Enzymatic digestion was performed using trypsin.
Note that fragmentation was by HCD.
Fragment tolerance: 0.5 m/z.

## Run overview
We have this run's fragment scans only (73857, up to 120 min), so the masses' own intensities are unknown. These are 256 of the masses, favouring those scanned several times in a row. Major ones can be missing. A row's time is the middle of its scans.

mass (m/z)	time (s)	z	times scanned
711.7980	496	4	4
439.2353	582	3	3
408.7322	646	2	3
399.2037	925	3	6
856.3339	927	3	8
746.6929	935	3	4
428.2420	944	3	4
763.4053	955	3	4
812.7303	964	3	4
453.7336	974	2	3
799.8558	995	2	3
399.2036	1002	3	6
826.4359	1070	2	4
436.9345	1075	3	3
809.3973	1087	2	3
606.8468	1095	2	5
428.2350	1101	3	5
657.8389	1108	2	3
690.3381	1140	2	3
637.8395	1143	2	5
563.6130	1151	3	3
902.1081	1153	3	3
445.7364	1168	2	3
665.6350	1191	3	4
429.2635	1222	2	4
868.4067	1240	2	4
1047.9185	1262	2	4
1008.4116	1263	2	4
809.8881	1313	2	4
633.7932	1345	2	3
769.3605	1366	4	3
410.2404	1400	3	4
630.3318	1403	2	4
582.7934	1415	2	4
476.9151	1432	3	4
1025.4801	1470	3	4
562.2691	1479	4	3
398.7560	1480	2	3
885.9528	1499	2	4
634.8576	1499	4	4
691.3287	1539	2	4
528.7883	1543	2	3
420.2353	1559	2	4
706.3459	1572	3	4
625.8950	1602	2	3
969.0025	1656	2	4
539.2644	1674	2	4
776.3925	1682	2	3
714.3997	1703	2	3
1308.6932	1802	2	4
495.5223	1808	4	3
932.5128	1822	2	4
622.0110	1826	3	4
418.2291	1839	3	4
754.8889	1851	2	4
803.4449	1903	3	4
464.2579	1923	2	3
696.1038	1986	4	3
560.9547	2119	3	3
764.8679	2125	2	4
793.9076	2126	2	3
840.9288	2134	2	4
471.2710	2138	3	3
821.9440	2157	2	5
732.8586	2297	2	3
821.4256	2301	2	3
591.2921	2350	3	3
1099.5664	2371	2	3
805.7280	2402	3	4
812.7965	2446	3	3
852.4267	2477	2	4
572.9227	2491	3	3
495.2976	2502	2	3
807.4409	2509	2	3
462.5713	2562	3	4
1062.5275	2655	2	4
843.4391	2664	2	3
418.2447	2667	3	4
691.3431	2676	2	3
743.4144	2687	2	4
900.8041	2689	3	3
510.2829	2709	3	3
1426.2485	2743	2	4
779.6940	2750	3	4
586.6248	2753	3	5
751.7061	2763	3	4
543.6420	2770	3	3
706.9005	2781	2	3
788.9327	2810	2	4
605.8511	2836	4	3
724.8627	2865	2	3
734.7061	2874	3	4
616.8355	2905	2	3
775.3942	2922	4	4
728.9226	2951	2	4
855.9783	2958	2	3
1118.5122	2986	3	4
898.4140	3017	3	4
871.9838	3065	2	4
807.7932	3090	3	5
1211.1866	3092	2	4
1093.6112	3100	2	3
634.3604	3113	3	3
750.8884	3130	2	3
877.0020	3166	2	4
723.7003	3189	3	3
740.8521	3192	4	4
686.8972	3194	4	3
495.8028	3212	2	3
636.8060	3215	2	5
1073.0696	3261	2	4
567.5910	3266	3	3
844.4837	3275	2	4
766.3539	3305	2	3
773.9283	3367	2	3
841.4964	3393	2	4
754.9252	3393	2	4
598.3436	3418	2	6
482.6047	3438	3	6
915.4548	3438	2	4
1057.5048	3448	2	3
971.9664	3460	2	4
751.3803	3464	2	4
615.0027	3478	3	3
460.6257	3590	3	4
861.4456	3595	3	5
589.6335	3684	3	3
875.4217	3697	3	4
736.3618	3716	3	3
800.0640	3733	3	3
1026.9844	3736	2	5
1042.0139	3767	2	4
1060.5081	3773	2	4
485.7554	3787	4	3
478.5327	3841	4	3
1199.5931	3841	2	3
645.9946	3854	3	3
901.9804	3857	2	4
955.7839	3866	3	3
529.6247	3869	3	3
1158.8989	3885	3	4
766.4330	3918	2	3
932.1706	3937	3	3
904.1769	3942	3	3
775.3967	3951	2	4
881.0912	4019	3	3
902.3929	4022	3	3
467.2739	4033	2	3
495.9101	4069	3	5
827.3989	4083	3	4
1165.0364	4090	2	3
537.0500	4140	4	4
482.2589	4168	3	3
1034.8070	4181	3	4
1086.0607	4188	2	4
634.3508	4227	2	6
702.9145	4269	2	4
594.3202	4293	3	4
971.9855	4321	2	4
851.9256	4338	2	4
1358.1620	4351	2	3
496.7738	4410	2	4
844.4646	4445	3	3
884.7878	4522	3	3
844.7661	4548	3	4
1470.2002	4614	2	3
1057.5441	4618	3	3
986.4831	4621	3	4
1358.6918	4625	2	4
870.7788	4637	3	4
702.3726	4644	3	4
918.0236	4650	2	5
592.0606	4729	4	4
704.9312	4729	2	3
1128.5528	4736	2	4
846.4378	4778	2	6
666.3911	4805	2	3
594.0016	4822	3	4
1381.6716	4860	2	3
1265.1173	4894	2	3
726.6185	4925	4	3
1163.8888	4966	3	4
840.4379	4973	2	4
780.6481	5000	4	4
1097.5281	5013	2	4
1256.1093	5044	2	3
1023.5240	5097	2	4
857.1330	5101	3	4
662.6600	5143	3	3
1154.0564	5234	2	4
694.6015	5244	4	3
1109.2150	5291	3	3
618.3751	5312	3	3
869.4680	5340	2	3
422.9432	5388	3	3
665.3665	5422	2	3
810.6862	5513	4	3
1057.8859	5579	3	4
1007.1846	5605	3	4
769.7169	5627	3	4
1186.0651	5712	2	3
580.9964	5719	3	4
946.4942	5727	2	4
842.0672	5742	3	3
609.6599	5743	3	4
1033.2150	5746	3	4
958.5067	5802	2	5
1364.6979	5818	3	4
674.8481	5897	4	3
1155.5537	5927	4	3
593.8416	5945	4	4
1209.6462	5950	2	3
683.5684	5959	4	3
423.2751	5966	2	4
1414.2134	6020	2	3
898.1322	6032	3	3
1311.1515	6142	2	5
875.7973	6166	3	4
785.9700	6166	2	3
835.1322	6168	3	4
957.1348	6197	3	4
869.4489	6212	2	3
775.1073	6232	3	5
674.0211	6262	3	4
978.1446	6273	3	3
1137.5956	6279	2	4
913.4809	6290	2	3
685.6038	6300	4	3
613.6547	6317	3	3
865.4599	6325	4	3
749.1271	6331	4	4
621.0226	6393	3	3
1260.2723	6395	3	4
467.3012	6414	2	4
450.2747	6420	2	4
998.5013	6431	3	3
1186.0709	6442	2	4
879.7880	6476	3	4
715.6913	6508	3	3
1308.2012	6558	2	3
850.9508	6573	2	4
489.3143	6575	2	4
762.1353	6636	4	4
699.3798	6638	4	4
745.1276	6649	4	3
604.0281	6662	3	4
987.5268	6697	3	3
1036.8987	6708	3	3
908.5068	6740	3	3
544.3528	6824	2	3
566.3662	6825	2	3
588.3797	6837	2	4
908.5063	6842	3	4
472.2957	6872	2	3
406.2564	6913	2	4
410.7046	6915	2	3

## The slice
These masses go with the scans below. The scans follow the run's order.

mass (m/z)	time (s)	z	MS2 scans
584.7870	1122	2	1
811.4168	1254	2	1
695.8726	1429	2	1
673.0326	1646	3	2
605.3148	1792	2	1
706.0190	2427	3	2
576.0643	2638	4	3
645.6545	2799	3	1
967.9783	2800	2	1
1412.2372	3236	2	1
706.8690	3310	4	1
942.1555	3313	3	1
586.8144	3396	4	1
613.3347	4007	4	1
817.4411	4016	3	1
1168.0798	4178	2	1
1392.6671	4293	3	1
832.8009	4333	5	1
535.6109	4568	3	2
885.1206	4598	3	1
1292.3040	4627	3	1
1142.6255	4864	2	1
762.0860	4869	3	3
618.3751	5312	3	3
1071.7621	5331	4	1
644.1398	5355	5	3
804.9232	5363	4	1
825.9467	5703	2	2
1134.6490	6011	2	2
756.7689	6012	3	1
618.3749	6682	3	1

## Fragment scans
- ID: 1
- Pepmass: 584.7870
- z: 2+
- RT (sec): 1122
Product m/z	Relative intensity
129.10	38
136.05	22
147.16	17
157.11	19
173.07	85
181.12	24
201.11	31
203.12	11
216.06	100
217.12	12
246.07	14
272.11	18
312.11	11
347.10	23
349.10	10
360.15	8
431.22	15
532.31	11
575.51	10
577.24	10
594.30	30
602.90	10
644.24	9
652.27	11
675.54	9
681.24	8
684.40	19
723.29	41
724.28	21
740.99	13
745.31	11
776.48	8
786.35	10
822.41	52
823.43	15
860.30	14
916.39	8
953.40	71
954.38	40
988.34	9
Potential peptides:
- SQMVEYGQVK, 99%
Peaks accounted for:
147.16	y1
246.07	y2
431.22	y4
594.30	y5
723.29	y6
822.41	y7
953.40	y8
216.06	b2
347.10	b3
129.10	y1-H2O
577.24	y5-NH3
136.05	imm Y
724.28	y6 13C
823.43	y7 13C
954.38	y8 13C

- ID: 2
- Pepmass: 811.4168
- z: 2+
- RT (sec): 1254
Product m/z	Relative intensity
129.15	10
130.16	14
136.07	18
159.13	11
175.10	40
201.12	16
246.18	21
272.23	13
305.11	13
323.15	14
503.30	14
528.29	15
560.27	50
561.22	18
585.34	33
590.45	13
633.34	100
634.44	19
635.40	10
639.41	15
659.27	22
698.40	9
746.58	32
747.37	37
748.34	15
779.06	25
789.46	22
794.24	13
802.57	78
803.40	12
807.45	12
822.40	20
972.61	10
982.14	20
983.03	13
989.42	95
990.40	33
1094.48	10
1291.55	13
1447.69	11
Potential peptides:
- EAIYRQLDQTTQR, 99%
Peaks accounted for:
175.10	y1
748.34	y6
989.42	y8
747.37	y12 2+
201.12	b2
1447.69	b12
633.34	y5 or b5
802.57	prec-H2O 2+
136.07	imm Y
990.40	y8 13C

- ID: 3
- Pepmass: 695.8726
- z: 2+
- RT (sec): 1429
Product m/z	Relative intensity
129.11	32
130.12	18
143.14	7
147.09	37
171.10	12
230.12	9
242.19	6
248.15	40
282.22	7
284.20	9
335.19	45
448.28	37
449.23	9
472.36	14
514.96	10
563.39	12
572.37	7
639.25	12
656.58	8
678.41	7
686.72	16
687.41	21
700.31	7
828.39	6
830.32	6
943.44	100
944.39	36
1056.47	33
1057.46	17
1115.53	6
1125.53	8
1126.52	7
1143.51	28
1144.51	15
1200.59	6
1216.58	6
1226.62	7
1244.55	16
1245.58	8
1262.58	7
Potential peptides:
- LGLMREQDISTK, 99%
Peaks accounted for:
147.09	y1
248.15	y2
335.19	y3
448.28	y4
563.39	y5
639.25	y11 2+
171.10	b2
284.20	b3
700.31	b6
828.39	b7
943.44	b8
472.36	b8 2+
1056.47	b9
1143.51	b10
572.37	b10 2+
1244.55	b11
129.11	y1-H2O
230.12	y2-H2O
1125.53	b10-H2O
1226.62	b11-H2O
143.14	a2
1115.53	a10
1216.58	a11
686.72	prec-H2O 2+
449.23	y4 13C
944.39	b8 13C
1057.46	b9 13C
1144.51	b10 13C
1245.58	b11 13C

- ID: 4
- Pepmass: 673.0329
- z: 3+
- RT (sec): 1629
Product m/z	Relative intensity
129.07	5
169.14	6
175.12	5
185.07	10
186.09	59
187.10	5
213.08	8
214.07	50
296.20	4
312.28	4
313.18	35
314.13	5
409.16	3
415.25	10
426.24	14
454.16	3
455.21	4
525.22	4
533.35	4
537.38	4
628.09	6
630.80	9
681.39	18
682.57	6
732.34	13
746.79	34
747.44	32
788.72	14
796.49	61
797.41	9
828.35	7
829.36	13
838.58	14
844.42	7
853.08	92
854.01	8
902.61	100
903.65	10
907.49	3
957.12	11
Potential peptides:
- NVVLVMTTNAGVRETERK, 90%
Peaks accounted for:
533.35	y4
630.80	y11 2+
681.39	y12 2+
746.79	y13 2+
796.49	y14 2+
853.08	y15 2+
902.61	y16 2+
214.07	b2
313.18	b3
426.24	b4
525.22	b5
129.07	y1-H2O
296.20	b3-NH3
409.16	b4-NH3
186.09	a2
415.25	y3-NH3 or y11-H2O 3+

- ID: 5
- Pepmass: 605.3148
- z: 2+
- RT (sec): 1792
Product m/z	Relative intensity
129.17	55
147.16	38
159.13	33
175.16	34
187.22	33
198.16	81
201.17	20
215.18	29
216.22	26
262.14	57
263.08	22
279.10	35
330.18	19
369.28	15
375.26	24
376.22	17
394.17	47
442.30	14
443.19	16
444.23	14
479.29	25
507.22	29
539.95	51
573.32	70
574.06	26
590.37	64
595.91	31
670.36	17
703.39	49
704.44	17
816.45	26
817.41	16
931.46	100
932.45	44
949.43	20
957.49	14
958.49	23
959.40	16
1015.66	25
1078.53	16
Potential peptides:
- MM[+15.9949]DLISKIDK, 90%
- M[+15.9949]MDLISKIDK, 10%
Peaks accounted for (first sequence):
147.16	y1
262.14	y2
375.26	y3
590.37	y5
703.39	y6
816.45	y7
931.46	y8
1078.53	y9
539.95	y9 2+
279.10	b2
394.17	b3
507.22	b4
129.17	y1-H2O
479.29	a4
704.44	y6 13C
932.45	y8 13C

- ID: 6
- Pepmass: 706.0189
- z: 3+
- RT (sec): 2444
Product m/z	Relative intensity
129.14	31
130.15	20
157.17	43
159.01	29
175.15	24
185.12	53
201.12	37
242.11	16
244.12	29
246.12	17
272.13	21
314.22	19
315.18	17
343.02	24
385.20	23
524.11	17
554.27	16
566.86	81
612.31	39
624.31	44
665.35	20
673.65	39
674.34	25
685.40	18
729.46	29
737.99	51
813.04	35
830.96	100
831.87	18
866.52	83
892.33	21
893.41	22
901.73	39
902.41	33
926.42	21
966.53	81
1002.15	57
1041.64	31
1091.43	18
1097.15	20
Potential peptides:
- IAEAAWQVN[+0.9840]ESTENIGARR, 80%
- IAEAAWQVNESTEN[+0.9840]IGARR, 15%
Peaks accounted for (first sequence):
175.15	y1
566.86	y10 2+
624.31	y11 2+
673.65	y12 2+
737.99	y13 2+
830.96	y14 2+
866.52	y15 2+
901.73	y16 2+
966.53	y17 2+
1002.15	y18 2+
185.12	b2
385.20	b4
157.17	a2 or y1-H2O
314.22	b3 or y2-NH3
554.27	y5-H2O or y14 3+
159.01	imm W

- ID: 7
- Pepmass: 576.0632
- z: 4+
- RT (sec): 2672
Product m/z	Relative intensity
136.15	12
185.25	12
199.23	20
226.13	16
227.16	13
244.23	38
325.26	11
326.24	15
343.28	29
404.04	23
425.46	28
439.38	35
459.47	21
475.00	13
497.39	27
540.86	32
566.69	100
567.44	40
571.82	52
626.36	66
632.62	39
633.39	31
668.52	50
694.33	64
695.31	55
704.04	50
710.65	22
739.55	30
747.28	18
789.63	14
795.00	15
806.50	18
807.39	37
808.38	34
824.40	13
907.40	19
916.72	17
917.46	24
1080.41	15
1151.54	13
Potential peptides:
- RIINEPTAAALAYGLDKGTGNR, 99%
Peaks accounted for:
747.28	y7
917.46	y9
459.47	y9 2+
1080.41	y10
540.86	y10 2+
1151.54	y11
668.52	y13 2+
704.04	y14 2+
739.55	y15 2+
497.39	b4
626.36	b5
824.40	b7
806.50	b7-H2O
807.39	b7-NH3
632.62	y6 or y12 2+
571.82	prec-H2O 4+
136.15	imm Y

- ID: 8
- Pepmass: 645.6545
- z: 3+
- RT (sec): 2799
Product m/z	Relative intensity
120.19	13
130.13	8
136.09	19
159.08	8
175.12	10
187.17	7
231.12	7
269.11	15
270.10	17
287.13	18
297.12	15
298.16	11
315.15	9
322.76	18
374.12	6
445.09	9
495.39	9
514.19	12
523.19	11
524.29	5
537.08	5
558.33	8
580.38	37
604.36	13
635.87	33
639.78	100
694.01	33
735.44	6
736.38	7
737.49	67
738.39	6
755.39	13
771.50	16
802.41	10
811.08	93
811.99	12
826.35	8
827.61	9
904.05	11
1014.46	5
Potential peptides:
- QWFSVQGITEDNRQAR, 99%
Peaks accounted for:
175.12	y1
374.12	y3
322.76	y5 2+
495.39	y8 2+
580.38	y10 2+
694.01	y12 2+
737.49	y13 2+
811.08	y14 2+
904.05	y15 2+
315.15	b2
297.12	b2-H2O
287.13	a2
445.09	b3-NH3 or y7 2+
639.78	prec-H2O 3+
120.19	imm F
159.08	imm W

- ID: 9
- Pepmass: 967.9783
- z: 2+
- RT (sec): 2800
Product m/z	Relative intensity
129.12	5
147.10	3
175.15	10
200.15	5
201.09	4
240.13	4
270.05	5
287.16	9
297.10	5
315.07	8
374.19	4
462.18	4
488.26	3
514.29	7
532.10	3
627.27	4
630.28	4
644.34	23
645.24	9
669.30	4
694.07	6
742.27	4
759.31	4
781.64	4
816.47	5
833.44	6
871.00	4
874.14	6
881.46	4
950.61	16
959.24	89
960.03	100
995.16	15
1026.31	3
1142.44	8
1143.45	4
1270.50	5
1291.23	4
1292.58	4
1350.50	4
The same neutral mass as scan 8, in a different charge state and at about the same time. Shared peaks include scan 8's b2, y1, y3 and y12 2+.
Potential peptides:
- QWFSVQGITEDNRQAR, 99%
Peaks accounted for:
175.15	y1
374.19	y3
644.34	y5
694.07	y12 2+
315.07	b2
462.18	b3
833.44	b7
627.27	y5-NH3
742.27	y6-NH3
1142.44	y10-NH3
1270.50	y11-NH3
297.10	b2-H2O
532.10	b4-NH3
630.28	b5-H2O
816.47	b7-NH3
287.16	a2
959.24	prec-H2O 2+
645.24	y5 13C
1143.45	y10-NH3 13C

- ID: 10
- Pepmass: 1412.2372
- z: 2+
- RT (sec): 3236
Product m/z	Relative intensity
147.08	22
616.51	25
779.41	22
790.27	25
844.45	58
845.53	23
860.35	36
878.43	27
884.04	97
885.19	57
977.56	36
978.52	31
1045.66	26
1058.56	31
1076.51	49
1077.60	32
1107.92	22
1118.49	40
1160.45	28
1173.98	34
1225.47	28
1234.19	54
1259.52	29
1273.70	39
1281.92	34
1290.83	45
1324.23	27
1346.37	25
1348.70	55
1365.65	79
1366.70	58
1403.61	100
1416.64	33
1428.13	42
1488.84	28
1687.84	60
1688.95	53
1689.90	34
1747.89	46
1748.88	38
Potential peptides:
- EKGYTSLVVVPVGHHSVEDFNATLPK, 90%
Peaks accounted for:
147.08	y1
790.27	y7
1747.89	y16
779.41	b7
878.43	b8
977.56	b9
1076.51	b10
1234.19	b23 2+
1290.83	b24 2+
860.35	b8-H2O
1058.56	b10-H2O
1403.61	prec-H2O 2+
1077.60	b10 13C
1748.88	y16 13C

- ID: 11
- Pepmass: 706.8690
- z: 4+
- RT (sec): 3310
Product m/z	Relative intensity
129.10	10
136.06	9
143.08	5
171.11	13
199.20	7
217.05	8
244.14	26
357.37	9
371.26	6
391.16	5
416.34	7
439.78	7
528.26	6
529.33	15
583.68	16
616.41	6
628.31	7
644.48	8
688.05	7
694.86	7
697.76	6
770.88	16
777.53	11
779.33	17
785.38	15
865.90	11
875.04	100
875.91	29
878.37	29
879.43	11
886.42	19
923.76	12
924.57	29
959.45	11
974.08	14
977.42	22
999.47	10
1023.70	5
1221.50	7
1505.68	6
Relative to scan 10, this peptide measures about 0.99 Da heavier. Shared peaks include scan 10's b7, b8 and b9.
Potential peptides:
- EKGYTSLVVVPVGHHSVEDFN[+0.9840]ATLPK, 85%
Peaks accounted for:
244.14	y2
357.37	y3
529.33	y5
644.48	y6
1221.50	y11
875.04	y16 2+
583.68	y16 3+
924.57	y17 2+
974.08	y18 2+
1023.70	y19 2+
779.33	b7
878.37	b8
439.78	b8 2+
977.42	b9
129.10	y1-H2O
865.90	y16-H2O 2+
959.45	b9-H2O
886.42	b17-H2O 2+
136.06	imm Y
879.43	b8 13C

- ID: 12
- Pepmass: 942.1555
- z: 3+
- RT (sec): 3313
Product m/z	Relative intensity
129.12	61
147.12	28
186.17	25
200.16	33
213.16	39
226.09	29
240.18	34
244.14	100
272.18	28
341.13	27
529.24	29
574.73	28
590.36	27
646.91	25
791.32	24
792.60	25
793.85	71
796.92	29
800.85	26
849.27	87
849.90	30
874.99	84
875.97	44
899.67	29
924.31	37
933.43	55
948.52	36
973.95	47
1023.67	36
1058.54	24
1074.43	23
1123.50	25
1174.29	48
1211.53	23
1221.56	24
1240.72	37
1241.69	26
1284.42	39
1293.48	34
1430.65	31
Same neutral mass as scan 11, in a different charge state and at about the same time. Recurring here: scan 11's y2, y5, y11, y16 2+, y17 2+, y18 2+ and y19 2+.
Potential peptides:
- EKGYTSLVVVPVGHHSVEDFN[+0.9840]ATLPK, 85%
Peaks accounted for:
147.12	y1
244.14	y2
529.24	y5
791.32	y7
1221.56	y11
874.99	y16 2+
924.31	y17 2+
973.95	y18 2+
1023.67	y19 2+
1123.50	y21 2+
1174.29	y22 2+
1284.42	y24 2+
129.12	y1-H2O
226.09	y2-H2O
1058.54	b10-H2O

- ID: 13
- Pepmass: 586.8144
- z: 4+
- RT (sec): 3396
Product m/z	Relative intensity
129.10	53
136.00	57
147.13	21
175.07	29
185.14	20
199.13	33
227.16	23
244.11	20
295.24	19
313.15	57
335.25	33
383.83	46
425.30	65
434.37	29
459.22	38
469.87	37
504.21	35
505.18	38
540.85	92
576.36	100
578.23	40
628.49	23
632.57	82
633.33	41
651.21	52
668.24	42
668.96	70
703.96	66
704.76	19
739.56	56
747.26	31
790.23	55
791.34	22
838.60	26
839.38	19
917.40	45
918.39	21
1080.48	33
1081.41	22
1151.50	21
Relative to scan 7, the neutral mass is about 43.00 Da heavier. Shared peaks include scan 7's y7, y9, y9 2+, y11, y13 2+, y14 2+ and y15 2+.
Potential peptides:
- [+43.0058]-RIINEPTAAALAYGLDKGTGNR, 80%
Peaks accounted for:
175.07	y1
504.21	y5
747.26	y7
917.40	y9
459.22	y9 2+
1151.50	y11
576.36	y11 2+
668.24	y13 2+
703.96	y14 2+
739.56	y15 2+
838.60	y17 2+
313.15	b2
335.25	b5 2+
383.83	b6 2+
434.37	b7 2+
505.18	b9 2+
295.24	b2-H2O
469.87	b8 2+ or y14 3+
540.85	b10 2+ or y10 2+
632.57	y12 2+ or b12 2+
1080.48	y10 or b10
136.00	imm Y
918.39	y9 13C

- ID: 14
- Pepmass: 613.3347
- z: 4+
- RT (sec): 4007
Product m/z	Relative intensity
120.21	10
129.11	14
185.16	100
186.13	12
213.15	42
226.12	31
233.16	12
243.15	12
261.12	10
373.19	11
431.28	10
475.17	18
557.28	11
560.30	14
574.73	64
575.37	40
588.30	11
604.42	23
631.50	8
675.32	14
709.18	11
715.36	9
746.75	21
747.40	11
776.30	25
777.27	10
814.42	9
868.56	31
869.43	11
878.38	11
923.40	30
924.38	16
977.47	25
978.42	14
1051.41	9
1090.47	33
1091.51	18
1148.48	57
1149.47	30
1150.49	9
Potential peptides:
- VILFNKPYDVLPQFTDEAGRK, 99%
Peaks accounted for:
431.28	y4
560.30	y5
675.32	y6
776.30	y7
923.40	y8
1051.41	y9
1148.48	y10
574.73	y10 2+
631.50	y11 2+
868.56	y15 2+
709.18	y18 3+
746.75	y19 3+
213.15	b2
715.36	b6
1090.47	b9
129.11	y1-H2O
185.16	a2
777.27	y7 13C
924.38	y8 13C
1091.51	b9 13C
1149.47	y10 13C

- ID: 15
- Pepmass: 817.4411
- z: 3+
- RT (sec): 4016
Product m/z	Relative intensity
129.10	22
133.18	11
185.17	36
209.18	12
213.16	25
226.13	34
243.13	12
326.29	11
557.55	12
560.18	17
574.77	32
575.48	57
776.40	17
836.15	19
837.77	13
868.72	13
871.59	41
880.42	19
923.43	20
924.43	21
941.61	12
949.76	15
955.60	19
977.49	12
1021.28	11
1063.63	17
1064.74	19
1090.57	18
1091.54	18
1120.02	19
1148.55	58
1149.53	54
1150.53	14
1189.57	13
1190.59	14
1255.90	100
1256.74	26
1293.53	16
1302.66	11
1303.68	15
Same neutral mass as scan 14, in a different charge state and at about the same time. Shared peaks include scan 14's b2, b9, y5, y7, y8, y10, y10 2+ and y15 2+.
Potential peptides:
- VILFNKPYDVLPQFTDEAGRK, 90%
Peaks accounted for:
560.18	y5
776.40	y7
923.43	y8
1148.55	y10
574.77	y10 2+
868.72	y15 2+
1120.02	y19 2+
213.16	b2
326.29	b3
1090.57	b9
1189.57	b10
1302.66	b11
837.77	b14 2+
129.10	y1-H2O
185.17	a2

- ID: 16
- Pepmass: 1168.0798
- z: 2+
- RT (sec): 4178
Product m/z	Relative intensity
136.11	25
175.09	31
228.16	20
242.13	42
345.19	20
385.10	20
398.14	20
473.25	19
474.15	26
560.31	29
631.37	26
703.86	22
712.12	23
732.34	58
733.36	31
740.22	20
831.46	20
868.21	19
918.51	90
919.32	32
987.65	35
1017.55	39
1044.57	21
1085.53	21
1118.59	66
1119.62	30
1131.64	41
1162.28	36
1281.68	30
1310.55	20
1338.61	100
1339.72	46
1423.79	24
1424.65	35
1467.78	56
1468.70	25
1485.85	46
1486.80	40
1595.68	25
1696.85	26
Potential peptides:
- LQSYFTQEGYTVSVTASGAGLR, 99%
Peaks accounted for:
175.09	y1
345.19	y3
473.25	y5
560.31	y6
631.37	y7
732.34	y8
831.46	y9
918.51	y10
1017.55	y11
1118.59	y12
1281.68	y13
1338.61	y14
1467.78	y15
1595.68	y16
1696.85	y17
242.13	b2
740.22	b6
868.21	b7
398.14	y4-H2O
474.15	b4-H2O
136.11	imm Y
733.36	y8 13C
919.32	y10 13C
1119.62	y12 13C
1339.72	y14 13C
1468.70	y15 13C

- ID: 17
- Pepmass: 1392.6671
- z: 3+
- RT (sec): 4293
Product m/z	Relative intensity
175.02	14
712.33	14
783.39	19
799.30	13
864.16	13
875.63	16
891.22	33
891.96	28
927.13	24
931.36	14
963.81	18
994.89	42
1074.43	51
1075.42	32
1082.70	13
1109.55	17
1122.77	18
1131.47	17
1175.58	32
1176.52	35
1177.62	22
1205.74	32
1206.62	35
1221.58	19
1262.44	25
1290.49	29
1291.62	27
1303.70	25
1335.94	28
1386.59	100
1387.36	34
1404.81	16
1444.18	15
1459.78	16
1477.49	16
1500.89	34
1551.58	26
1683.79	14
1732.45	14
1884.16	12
Potential peptides:
- VASGEAGGITQHIGAYHVETDNGM[+15.9949]ITFLDTPGHAAFTSMR, 60%
Peaks accounted for:
175.02	y1
712.33	y6
783.39	y7
1074.43	y10
1175.58	y11
1290.49	y12
1335.94	y38 3+
1221.58	b13
1206.62	b24 2+
1444.18	b28 2+
1500.89	b29 2+
1551.58	b30 2+
1075.42	y10 13C
1291.62	y12 13C

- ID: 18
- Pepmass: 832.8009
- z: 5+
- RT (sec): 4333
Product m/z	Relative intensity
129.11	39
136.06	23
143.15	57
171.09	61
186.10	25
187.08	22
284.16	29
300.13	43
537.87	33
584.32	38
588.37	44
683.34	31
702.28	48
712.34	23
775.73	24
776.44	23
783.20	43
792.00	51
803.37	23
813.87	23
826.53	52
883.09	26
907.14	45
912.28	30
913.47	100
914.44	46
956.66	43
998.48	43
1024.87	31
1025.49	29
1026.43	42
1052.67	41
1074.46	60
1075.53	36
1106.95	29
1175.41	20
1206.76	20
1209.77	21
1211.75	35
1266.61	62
Potential peptides:
- VASGEAGGITQHIGAYHVETDNGMITFLDTPGHAAFTSMR, 90%
Peaks accounted for:
712.34	y6
783.20	y7
1074.46	y10
537.87	y10 2+
1175.41	y11
588.37	y11 2+
702.28	y13 2+
775.73	y14 2+
826.53	y15 2+
883.09	y16 2+
1206.76	y22 2+
1106.95	y30 3+
171.09	b2
143.15	a2
136.06	imm Y
1075.53	y10 13C

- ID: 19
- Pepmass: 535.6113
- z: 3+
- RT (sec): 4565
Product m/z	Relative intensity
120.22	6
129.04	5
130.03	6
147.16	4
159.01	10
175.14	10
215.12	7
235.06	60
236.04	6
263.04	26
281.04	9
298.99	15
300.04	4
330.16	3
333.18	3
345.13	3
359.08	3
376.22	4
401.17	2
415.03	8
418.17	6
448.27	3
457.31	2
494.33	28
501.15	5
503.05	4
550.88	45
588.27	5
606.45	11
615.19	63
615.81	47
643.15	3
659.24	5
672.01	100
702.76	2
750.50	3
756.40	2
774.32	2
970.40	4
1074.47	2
Potential peptides:
- DFIEIGRDAGLWGR, 99%
Peaks accounted for:
175.14	y1
418.17	y3
588.27	y5
659.24	y6
774.32	y7
494.33	y9 2+
550.88	y10 2+
615.19	y11 2+
672.01	y12 2+
263.04	b2
376.22	b3
1074.47	b10
215.12	y2-NH3
401.17	y3-NH3
756.40	y7-H2O
970.40	y9-NH3
606.45	y11-H2O 2+
235.06	a2
159.01	imm W

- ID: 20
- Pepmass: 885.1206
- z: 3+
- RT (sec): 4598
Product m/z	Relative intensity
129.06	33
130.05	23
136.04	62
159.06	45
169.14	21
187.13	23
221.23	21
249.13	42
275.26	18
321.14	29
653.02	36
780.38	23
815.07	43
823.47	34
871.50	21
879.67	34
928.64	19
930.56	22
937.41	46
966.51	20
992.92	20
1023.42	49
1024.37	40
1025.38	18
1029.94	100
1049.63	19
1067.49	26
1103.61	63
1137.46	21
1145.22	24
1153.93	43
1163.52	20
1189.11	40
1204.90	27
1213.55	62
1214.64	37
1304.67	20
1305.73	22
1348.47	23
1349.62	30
Potential peptides:
- IYDQ[+0.9840]M[+15.9949]LRPEWPALGSVQYTIQK, 30%
Peaks accounted for:
275.26	y2
780.38	y6
966.51	y8
1023.42	y9
1304.67	y12
653.02	y12 2+
1067.49	y18 2+
1189.11	y20 2+
1163.52	b9
1349.62	b10
129.06	y1-H2O
249.13	a2
928.64	b16-H2O 2+ or y16-NH3 2+
937.41	b7 or b16 2+
136.04	imm Y
159.06	imm W
1024.37	y9 13C

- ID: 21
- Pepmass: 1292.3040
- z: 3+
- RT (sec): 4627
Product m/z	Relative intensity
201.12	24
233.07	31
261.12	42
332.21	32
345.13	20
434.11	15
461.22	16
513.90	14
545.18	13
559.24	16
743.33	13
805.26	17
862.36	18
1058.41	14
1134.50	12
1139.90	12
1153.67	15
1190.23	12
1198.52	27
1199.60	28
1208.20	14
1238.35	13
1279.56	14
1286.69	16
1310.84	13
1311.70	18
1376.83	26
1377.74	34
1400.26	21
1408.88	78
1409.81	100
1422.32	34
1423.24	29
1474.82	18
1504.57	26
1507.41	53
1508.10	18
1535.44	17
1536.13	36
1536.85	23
Potential peptides:
- FLAETDQGPVPVEITAVEDDHVVVDGNHM[+15.9949]LAGQNLK picked at isotope +1, 60%
- FLAETDQGPVPVEITAVEDDHVVVDGN[+0.9840]HM[+15.9949]LAGQNLK, 20%
Peaks accounted for (first sequence):
559.24	y5
743.33	y7
1198.52	y11
1310.84	y24 2+
1408.88	y26 2+
1535.44	y29 2+
261.12	b2
332.21	b3
461.22	b4
805.26	b7
862.36	b8
1058.41	b10
545.18	b5-NH3
233.07	a2

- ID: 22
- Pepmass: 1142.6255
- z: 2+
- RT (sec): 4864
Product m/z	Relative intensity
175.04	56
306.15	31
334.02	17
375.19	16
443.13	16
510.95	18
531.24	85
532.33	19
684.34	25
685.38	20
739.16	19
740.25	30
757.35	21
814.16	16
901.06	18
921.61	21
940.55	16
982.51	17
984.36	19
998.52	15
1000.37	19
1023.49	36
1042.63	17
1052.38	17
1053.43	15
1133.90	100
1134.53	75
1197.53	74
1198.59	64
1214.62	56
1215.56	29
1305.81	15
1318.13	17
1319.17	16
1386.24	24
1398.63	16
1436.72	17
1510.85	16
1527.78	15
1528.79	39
Potential peptides:
- NSGLASQVISLPPFQVDLSRR, 45%
- NSGLASQVISIPPFQVDLSRR, 45%
Peaks accounted for (first sequence):
175.04	y1
531.24	y4
1214.62	y10
1527.78	y13
814.16	y14 2+
921.61	y16 2+
443.13	b5
757.35	b8
1510.85	y13-NH3
739.16	b8-H2O
740.25	b8-NH3
940.55	b10-NH3
1052.38	b11-H2O
1133.90	prec-H2O 2+
1134.53	prec-NH3 2+
532.33	y4 13C
1215.56	y10 13C

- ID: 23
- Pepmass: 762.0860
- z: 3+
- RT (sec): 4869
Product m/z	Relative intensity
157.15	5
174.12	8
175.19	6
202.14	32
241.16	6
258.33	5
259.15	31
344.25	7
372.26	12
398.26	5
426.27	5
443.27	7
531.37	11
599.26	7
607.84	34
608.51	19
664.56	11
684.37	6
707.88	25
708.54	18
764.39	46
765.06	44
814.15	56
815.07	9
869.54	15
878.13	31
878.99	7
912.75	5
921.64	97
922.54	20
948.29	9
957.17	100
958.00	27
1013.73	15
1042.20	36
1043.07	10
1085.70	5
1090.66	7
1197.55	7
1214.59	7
Potential peptides:
- NSGLASQVISLPPFQVDLSRR, 50%
- NSGLASQVISIPPFQVDLSRR, 50%
Peaks accounted for (first sequence):
531.37	y4
1214.59	y10
607.84	y10 2+
664.56	y11 2+
707.88	y12 2+
764.39	y13 2+
814.15	y14 2+
878.13	y15 2+
921.64	y16 2+
957.17	y17 2+
1013.73	y18 2+
1042.20	y19 2+
1085.70	y20 2+
202.14	b2
259.15	b3
372.26	b4
443.27	b5
157.15	y1-H2O
912.75	y16-H2O 2+
948.29	y17-H2O 2+
241.16	b3-H2O
426.27	b5-NH3
174.12	a2
344.25	a4

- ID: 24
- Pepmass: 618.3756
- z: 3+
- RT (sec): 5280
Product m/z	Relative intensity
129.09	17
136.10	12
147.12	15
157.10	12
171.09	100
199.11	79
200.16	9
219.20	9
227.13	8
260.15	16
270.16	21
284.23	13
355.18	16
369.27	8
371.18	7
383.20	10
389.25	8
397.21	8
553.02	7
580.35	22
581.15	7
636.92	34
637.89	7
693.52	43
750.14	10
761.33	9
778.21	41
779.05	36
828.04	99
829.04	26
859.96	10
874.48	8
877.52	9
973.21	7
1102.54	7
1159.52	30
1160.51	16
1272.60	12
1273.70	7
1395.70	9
Potential peptides:
- GLLALGVPGGPRLLGTHPK, 90%
Peaks accounted for:
147.12	y1
270.16	y5 2+
383.20	y7 2+
693.52	y14 2+
750.14	y15 2+
171.09	b2
284.23	b3
355.18	b4
129.09	y1-H2O
227.13	y2-NH3

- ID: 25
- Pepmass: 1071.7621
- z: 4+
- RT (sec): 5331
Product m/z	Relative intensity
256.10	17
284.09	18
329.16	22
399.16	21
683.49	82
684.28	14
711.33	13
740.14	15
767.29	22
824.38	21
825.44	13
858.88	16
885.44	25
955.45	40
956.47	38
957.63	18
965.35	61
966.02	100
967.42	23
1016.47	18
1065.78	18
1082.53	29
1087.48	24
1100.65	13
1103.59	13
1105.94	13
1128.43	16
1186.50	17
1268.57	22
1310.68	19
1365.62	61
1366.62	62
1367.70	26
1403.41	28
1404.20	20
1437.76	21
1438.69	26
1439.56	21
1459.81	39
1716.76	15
Potential peptides:
- KGVTPDIVM[+15.9949]PTGNEETETGEKFEDNALPWDSIDAATYVK, 90%
Peaks accounted for:
256.10	y4 2+
767.29	y7
967.42	y9
1082.53	y10
1268.57	y11
1365.62	y12
683.49	y12 2+
740.14	y13 2+
824.38	y22 3+
1366.62	y37 3+
711.33	b7
1403.41	b26 2+
1459.81	b27 2+
1437.76	b14-H2O
1438.69	b14-NH3
1439.56	b14-NH3 13C

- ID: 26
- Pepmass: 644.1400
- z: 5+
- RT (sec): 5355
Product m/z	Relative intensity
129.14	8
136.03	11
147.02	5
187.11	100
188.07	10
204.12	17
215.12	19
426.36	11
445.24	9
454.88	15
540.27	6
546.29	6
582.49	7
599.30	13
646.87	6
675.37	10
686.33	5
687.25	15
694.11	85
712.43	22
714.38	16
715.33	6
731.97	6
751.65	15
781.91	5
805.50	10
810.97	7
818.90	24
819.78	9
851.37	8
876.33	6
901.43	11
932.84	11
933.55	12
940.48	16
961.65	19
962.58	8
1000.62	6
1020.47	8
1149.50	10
Potential peptides:
- TIDDPRFSIIHGPFSALGEYVAERDLIGK, 99%
Peaks accounted for:
147.02	y1
204.12	y2
901.43	y8
1000.62	y9
582.49	y10 2+
646.87	y11 2+
675.37	y12 2+
731.97	y13 2+
810.97	y15 2+
932.84	y17 2+
961.65	y18 2+
687.25	y19 3+
215.12	b2
445.24	b4
129.14	y1-H2O
1149.50	b21-H2O 2+
187.11	a2
136.03	imm Y

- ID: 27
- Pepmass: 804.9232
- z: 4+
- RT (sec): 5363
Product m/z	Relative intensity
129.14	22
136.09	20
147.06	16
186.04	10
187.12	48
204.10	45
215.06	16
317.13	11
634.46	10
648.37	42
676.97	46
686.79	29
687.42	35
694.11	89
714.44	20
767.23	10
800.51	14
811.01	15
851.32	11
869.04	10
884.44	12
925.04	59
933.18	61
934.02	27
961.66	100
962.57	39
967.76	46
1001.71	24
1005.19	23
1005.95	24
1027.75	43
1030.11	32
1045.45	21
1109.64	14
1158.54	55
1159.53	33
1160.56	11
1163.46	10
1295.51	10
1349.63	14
Same neutral mass as scan 26, at another charge and at about the same time. Recurring here: that scan's b2, y1, y2, y15 2+, y17 2+, y18 2+ and y19 3+.
Potential peptides:
- TIDDPRFSIIHGPFSALGEYVAERDLIGK, 99%
Peaks accounted for:
147.06	y1
204.10	y2
317.13	y3
1163.46	y10
1349.63	y12
811.01	y15 2+
933.18	y17 2+
961.66	y18 2+
1030.11	y19 2+
687.42	y19 3+
925.04	y25 3+
1001.71	y27 3+
215.06	b2
1045.45	b9
1295.51	b11
648.37	b11 2+
676.97	b12 2+
1027.75	b19 2+
967.76	b26 3+
1005.19	b27 3+
129.14	y1-H2O
186.04	y2-H2O
869.04	b16-H2O 2+
187.12	a2
884.44	y16 2+ or y8-NH3
1158.54	b10 or b21 2+
800.51	prec-H2O 4+
136.09	imm Y

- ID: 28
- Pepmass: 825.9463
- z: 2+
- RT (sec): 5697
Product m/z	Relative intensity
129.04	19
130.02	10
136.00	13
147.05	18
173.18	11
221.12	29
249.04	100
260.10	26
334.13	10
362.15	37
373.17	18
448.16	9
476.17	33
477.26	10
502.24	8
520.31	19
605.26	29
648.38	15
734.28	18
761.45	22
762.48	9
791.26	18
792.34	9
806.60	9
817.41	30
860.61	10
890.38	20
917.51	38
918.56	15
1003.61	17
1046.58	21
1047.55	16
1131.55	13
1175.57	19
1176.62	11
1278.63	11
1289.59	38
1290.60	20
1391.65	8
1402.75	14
Potential peptides:
- [-17.0265]-QHLNEEGVIQFLLK, 99%
Peaks accounted for:
147.05	y1
260.10	y2
373.17	y3
520.31	y4
648.38	y5
761.45	y6
860.61	y7
917.51	y8
1046.58	y9
1175.57	y10
1289.59	y11
1402.75	y12
249.04	b2
362.15	b3
476.17	b4
605.26	b5
734.28	b6
791.26	b7
890.38	b8
1131.55	b10
1278.63	b11
1391.65	b12
129.04	y1-H2O
221.12	a2
334.13	a3
448.16	a4
502.24	y4-H2O or b9 2+
477.26	b4 13C
762.48	y6 13C
792.34	b7 13C
918.56	y8 13C
1047.55	y9 13C
1176.62	y10 13C
1290.60	y11 13C

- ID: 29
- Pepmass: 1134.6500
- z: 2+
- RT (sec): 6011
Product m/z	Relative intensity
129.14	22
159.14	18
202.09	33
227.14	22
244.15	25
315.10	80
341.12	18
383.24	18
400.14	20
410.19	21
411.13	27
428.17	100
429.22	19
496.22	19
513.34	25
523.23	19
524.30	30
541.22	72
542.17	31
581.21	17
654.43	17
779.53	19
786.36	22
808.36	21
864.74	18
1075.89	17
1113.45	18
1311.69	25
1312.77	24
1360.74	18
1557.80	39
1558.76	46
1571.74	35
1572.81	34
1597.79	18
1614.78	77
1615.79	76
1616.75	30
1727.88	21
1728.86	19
Potential peptides: not identified

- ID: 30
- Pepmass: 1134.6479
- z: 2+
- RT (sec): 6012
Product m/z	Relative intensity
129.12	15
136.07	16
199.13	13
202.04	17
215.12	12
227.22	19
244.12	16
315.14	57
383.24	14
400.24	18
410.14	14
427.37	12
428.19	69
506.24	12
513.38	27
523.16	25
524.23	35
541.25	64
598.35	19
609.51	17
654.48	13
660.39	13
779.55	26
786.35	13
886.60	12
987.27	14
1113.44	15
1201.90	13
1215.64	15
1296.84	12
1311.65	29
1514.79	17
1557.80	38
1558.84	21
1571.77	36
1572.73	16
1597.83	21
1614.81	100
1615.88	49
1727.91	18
Potential peptides:
- SNILLIGPTGSGK[+43.0058]TLLAETLAR, 40%
Peaks accounted for:
660.39	y6
886.60	y8
1215.64	y11
1557.80	y15
779.55	y15 2+
1614.81	y16
1727.91	y17
202.04	b2
315.14	b3
428.19	b4
541.25	b5
654.48	b6
1597.83	y16-NH3
410.14	b4-H2O
523.16	b5-H2O
524.23	b5-NH3
400.24	a4
513.38	a5
1558.84	y15 13C
1615.88	y16 13C

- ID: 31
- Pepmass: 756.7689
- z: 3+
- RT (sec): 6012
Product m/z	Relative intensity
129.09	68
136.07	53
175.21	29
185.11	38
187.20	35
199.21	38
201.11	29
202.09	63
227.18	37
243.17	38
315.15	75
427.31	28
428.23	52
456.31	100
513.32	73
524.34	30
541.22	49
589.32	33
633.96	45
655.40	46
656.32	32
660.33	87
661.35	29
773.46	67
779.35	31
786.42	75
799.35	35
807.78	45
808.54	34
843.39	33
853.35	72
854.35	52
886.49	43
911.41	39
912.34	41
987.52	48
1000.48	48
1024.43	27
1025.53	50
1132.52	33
Potential peptides:
- SNILLIGPTGSGK[+43.0058]TLLAETLAR, 90%
Peaks accounted for:
175.21	y1
589.32	y5
660.33	y6
773.46	y7
886.49	y8
987.52	y9
779.35	y15 2+
807.78	y16 2+
202.09	b2
315.15	b3
428.23	b4
541.22	b5
524.34	b5-NH3
661.35	y6 13C

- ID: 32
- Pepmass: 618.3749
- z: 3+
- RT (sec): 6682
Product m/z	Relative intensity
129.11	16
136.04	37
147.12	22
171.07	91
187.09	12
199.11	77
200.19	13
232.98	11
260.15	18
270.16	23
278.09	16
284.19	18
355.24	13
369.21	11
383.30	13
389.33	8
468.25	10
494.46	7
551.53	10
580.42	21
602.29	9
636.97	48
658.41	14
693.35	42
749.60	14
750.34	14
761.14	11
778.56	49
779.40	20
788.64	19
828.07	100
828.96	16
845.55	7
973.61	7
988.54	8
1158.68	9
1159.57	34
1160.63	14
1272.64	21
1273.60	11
The same precursor as scan 24, but 23 min later. Recurring here: scan 24's b2, b3, b4, y1, y5 2+, y7 2+, y14 2+ and y15 2+.
Potential peptides:
- GLLALGVPGGPRLLGTHPK, 90%
Peaks accounted for:
147.12	y1
270.16	y5 2+
383.30	y7 2+
693.35	y14 2+
750.34	y15 2+
171.07	b2
284.19	b3
355.24	b4
468.25	b5
778.56	b9
658.41	b14 2+
129.11	y1-H2O
494.46	y15-H2O 3+
779.40	b9 13C

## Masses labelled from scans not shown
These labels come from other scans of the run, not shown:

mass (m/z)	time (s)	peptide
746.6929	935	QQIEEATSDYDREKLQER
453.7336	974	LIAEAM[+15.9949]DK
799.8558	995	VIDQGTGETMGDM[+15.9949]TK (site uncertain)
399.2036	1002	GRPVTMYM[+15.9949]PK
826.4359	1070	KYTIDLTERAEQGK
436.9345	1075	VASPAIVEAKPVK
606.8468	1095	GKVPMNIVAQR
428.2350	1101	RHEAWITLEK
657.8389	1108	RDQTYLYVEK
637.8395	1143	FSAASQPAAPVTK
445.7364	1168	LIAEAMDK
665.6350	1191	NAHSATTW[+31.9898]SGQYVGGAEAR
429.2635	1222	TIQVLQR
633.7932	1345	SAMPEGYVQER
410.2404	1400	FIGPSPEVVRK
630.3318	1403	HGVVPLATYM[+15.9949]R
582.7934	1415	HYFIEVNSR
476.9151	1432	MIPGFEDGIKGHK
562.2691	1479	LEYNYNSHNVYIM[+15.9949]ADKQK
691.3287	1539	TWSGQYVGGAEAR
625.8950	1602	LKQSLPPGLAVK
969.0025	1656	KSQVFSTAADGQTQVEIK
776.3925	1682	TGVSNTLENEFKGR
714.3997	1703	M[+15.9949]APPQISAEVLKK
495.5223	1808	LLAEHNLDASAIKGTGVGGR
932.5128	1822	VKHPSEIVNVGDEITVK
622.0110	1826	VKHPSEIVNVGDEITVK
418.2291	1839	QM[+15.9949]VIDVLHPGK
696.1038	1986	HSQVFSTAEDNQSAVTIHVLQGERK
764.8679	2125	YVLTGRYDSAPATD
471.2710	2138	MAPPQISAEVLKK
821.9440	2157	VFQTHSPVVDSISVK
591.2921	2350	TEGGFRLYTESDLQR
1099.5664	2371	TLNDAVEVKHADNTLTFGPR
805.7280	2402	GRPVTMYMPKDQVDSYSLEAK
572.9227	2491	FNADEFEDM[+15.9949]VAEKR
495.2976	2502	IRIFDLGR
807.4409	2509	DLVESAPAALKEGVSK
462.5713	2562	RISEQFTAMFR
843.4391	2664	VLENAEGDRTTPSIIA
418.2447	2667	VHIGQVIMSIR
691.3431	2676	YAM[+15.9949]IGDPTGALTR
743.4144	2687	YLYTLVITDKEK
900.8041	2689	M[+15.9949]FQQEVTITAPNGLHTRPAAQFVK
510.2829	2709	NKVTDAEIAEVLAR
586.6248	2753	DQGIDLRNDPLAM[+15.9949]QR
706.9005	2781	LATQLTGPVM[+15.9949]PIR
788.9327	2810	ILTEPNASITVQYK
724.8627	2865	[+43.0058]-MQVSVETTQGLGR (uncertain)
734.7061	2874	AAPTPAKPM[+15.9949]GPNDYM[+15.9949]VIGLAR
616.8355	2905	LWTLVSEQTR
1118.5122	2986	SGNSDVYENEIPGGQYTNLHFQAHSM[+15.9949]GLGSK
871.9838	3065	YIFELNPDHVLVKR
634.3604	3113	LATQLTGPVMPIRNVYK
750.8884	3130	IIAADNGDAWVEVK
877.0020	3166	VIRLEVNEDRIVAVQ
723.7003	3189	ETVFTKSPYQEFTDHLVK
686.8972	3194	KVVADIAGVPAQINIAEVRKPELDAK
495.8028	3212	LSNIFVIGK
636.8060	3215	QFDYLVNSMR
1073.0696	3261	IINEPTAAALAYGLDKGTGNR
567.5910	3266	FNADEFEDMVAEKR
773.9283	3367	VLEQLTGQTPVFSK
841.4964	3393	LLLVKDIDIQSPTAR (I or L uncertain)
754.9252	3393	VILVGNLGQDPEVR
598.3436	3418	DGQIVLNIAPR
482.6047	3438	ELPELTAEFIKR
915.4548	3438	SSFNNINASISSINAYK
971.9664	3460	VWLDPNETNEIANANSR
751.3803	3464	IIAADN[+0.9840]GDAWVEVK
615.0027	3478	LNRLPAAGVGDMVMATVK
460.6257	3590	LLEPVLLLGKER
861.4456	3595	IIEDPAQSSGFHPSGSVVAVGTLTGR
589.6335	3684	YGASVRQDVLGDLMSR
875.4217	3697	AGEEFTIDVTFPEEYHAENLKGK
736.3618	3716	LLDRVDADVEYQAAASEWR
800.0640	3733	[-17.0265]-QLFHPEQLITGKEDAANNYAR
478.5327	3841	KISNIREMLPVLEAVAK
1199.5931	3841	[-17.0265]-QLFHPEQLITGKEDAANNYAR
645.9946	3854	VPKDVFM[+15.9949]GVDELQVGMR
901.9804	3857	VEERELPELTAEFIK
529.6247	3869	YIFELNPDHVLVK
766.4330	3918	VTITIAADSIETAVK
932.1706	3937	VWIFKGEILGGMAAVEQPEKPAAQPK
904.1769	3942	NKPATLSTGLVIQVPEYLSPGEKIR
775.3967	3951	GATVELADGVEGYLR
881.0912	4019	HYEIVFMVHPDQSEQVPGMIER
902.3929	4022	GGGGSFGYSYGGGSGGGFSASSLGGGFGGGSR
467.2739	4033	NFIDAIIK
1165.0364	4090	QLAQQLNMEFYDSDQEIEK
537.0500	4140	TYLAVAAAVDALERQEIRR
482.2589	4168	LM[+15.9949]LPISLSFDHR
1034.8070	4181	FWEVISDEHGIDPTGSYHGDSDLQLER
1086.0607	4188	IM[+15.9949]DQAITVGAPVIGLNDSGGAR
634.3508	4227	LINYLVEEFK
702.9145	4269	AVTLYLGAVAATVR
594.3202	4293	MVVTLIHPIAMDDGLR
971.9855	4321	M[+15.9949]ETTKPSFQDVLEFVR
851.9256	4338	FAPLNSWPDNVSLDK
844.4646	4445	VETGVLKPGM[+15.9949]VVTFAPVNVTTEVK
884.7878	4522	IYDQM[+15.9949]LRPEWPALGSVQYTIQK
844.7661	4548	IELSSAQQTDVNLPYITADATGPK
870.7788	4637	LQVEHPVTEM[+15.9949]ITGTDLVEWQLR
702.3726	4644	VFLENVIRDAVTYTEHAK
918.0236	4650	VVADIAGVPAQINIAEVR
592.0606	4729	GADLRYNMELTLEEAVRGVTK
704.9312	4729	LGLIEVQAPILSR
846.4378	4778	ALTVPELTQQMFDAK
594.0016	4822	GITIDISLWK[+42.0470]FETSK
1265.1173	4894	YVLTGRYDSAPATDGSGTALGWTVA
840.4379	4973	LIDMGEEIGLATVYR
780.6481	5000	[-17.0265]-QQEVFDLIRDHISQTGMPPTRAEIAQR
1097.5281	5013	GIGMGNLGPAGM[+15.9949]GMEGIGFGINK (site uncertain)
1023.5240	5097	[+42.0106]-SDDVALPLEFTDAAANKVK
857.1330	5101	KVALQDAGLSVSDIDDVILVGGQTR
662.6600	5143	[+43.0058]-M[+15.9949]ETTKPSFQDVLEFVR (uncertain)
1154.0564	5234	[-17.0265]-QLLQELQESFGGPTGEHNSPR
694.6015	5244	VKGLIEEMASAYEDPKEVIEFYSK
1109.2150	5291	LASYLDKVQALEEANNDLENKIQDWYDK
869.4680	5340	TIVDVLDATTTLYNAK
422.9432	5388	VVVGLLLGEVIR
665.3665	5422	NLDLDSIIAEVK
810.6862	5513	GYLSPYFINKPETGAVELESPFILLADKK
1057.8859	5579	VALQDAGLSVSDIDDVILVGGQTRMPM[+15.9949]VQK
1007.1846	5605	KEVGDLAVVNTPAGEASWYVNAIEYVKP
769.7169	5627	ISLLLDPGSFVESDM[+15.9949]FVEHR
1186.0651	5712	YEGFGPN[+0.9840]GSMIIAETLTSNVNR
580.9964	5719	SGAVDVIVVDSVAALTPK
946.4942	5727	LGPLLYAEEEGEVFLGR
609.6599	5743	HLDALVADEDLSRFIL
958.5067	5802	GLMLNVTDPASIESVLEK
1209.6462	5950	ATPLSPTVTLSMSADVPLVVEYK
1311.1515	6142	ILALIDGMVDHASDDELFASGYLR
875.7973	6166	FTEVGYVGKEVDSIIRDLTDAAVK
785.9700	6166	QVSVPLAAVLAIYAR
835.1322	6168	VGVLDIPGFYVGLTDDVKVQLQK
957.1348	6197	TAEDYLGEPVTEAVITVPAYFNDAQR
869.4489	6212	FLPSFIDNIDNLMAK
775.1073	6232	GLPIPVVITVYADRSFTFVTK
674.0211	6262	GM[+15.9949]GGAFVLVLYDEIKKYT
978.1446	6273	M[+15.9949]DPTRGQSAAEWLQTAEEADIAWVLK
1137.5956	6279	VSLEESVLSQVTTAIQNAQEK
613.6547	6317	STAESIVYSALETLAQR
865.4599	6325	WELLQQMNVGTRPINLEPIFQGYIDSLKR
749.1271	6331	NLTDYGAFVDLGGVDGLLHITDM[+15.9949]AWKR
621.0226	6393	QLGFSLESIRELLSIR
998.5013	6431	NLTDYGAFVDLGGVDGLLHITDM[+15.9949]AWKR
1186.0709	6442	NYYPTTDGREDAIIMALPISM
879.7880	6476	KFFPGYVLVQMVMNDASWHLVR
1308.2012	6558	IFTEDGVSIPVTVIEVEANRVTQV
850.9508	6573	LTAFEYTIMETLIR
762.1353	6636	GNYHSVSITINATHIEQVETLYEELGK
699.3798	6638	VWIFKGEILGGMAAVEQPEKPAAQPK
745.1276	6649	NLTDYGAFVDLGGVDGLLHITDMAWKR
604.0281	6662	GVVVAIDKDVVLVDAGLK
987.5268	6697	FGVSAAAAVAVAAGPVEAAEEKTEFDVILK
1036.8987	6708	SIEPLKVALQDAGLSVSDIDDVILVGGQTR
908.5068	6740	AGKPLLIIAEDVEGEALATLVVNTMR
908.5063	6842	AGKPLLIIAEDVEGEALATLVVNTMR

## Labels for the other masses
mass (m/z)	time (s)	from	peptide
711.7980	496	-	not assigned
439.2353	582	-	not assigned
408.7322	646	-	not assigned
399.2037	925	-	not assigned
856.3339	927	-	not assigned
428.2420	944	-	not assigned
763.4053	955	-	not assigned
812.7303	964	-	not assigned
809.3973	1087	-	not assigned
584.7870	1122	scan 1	SQMVEYGQVK
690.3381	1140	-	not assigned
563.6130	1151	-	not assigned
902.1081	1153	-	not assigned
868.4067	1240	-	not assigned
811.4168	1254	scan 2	EAIYRQLDQTTQR
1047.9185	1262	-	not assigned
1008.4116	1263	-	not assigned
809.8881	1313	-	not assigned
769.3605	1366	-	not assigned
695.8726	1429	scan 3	LGLMREQDISTK
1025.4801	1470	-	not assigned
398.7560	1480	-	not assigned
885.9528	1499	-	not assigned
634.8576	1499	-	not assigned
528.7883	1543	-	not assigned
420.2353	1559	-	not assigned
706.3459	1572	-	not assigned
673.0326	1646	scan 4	NVVLVMTTNAGVRETERK
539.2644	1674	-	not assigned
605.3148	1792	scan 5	MM[+15.9949]DLISKIDK (site uncertain)
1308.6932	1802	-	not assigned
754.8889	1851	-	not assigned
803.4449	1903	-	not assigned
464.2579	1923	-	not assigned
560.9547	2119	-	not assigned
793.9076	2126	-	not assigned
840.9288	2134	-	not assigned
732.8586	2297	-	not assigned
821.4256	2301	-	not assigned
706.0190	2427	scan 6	IAEAAWQVN[+0.9840]ESTENIGARR (site uncertain)
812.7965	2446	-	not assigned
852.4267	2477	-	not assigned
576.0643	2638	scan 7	RIINEPTAAALAYGLDKGTGNR
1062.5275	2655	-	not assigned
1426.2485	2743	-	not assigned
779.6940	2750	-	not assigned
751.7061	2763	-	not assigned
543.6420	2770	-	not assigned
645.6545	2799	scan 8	QWFSVQGITEDNRQAR
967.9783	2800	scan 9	QWFSVQGITEDNRQAR
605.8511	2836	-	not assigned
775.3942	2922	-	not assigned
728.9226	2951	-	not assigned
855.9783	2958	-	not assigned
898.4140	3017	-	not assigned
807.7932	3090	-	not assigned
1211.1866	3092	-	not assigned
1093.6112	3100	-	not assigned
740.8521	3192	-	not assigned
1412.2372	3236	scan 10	EKGYTSLVVVPVGHHSVEDFNATLPK
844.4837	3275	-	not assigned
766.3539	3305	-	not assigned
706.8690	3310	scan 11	EKGYTSLVVVPVGHHSVEDFN[+0.9840]ATLPK
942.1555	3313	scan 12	EKGYTSLVVVPVGHHSVEDFN[+0.9840]ATLPK
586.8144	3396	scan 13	[+43.0058]-RIINEPTAAALAYGLDKGTGNR (uncertain)
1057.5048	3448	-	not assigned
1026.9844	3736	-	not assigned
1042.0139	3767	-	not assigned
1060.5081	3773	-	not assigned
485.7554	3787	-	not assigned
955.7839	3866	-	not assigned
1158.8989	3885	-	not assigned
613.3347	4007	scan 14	VILFNKPYDVLPQFTDEAGRK
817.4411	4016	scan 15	VILFNKPYDVLPQFTDEAGRK
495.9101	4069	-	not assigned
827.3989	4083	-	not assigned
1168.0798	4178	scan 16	LQSYFTQEGYTVSVTASGAGLR
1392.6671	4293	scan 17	VASGEAGGITQHIGAYHVETDNGM[+15.9949]ITFLDTPGHAAFTSMR (uncertain)
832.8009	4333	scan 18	VASGEAGGITQHIGAYHVETDNGMITFLDTPGHAAFTSMR
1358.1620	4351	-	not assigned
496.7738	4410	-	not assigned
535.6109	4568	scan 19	DFIEIGRDAGLWGR
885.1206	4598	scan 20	IYDQ[+0.9840]M[+15.9949]LRPEWPALGSVQYTIQK (only a guess)
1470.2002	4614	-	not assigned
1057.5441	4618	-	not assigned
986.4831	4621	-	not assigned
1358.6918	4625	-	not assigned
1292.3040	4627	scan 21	FLAETDQGPVPVEITAVEDDHVVVDGNHM[+15.9949]LAGQNLK picked at isotope +1 (uncertain)
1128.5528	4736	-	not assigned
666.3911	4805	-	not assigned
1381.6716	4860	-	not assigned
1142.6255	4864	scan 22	NSGLASQVISLPPFQVDLSRR (I or L uncertain)
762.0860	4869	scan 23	NSGLASQVISLPPFQVDLSRR (I or L uncertain)
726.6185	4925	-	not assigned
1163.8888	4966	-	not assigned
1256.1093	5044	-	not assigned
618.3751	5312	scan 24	GLLALGVPGGPRLLGTHPK
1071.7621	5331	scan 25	KGVTPDIVM[+15.9949]PTGNEETETGEKFEDNALPWDSIDAATYVK
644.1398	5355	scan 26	TIDDPRFSIIHGPFSALGEYVAERDLIGK
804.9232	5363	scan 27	TIDDPRFSIIHGPFSALGEYVAERDLIGK
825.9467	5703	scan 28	[-17.0265]-QHLNEEGVIQFLLK
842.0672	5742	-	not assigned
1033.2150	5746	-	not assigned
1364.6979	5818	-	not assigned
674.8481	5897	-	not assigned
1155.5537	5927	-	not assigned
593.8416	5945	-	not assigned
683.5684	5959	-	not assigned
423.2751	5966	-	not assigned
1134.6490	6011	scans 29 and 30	SNILLIGPTGSGK[+43.0058]TLLAETLAR (only a guess)
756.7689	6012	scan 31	SNILLIGPTGSGK[+43.0058]TLLAETLAR
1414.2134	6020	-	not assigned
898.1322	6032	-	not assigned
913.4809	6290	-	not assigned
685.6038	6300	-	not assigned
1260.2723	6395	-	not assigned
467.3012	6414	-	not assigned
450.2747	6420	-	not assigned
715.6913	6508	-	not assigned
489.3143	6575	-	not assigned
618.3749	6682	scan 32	GLLALGVPGGPRLLGTHPK
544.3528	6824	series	probably a PEG-type polymer or detergent, one of a series 44.026 Da apart in neutral mass
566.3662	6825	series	probably a PEG-type polymer or detergent, one of a series 44.026 Da apart in neutral mass
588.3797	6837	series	probably a PEG-type polymer or detergent, one of a series 44.026 Da apart in neutral mass
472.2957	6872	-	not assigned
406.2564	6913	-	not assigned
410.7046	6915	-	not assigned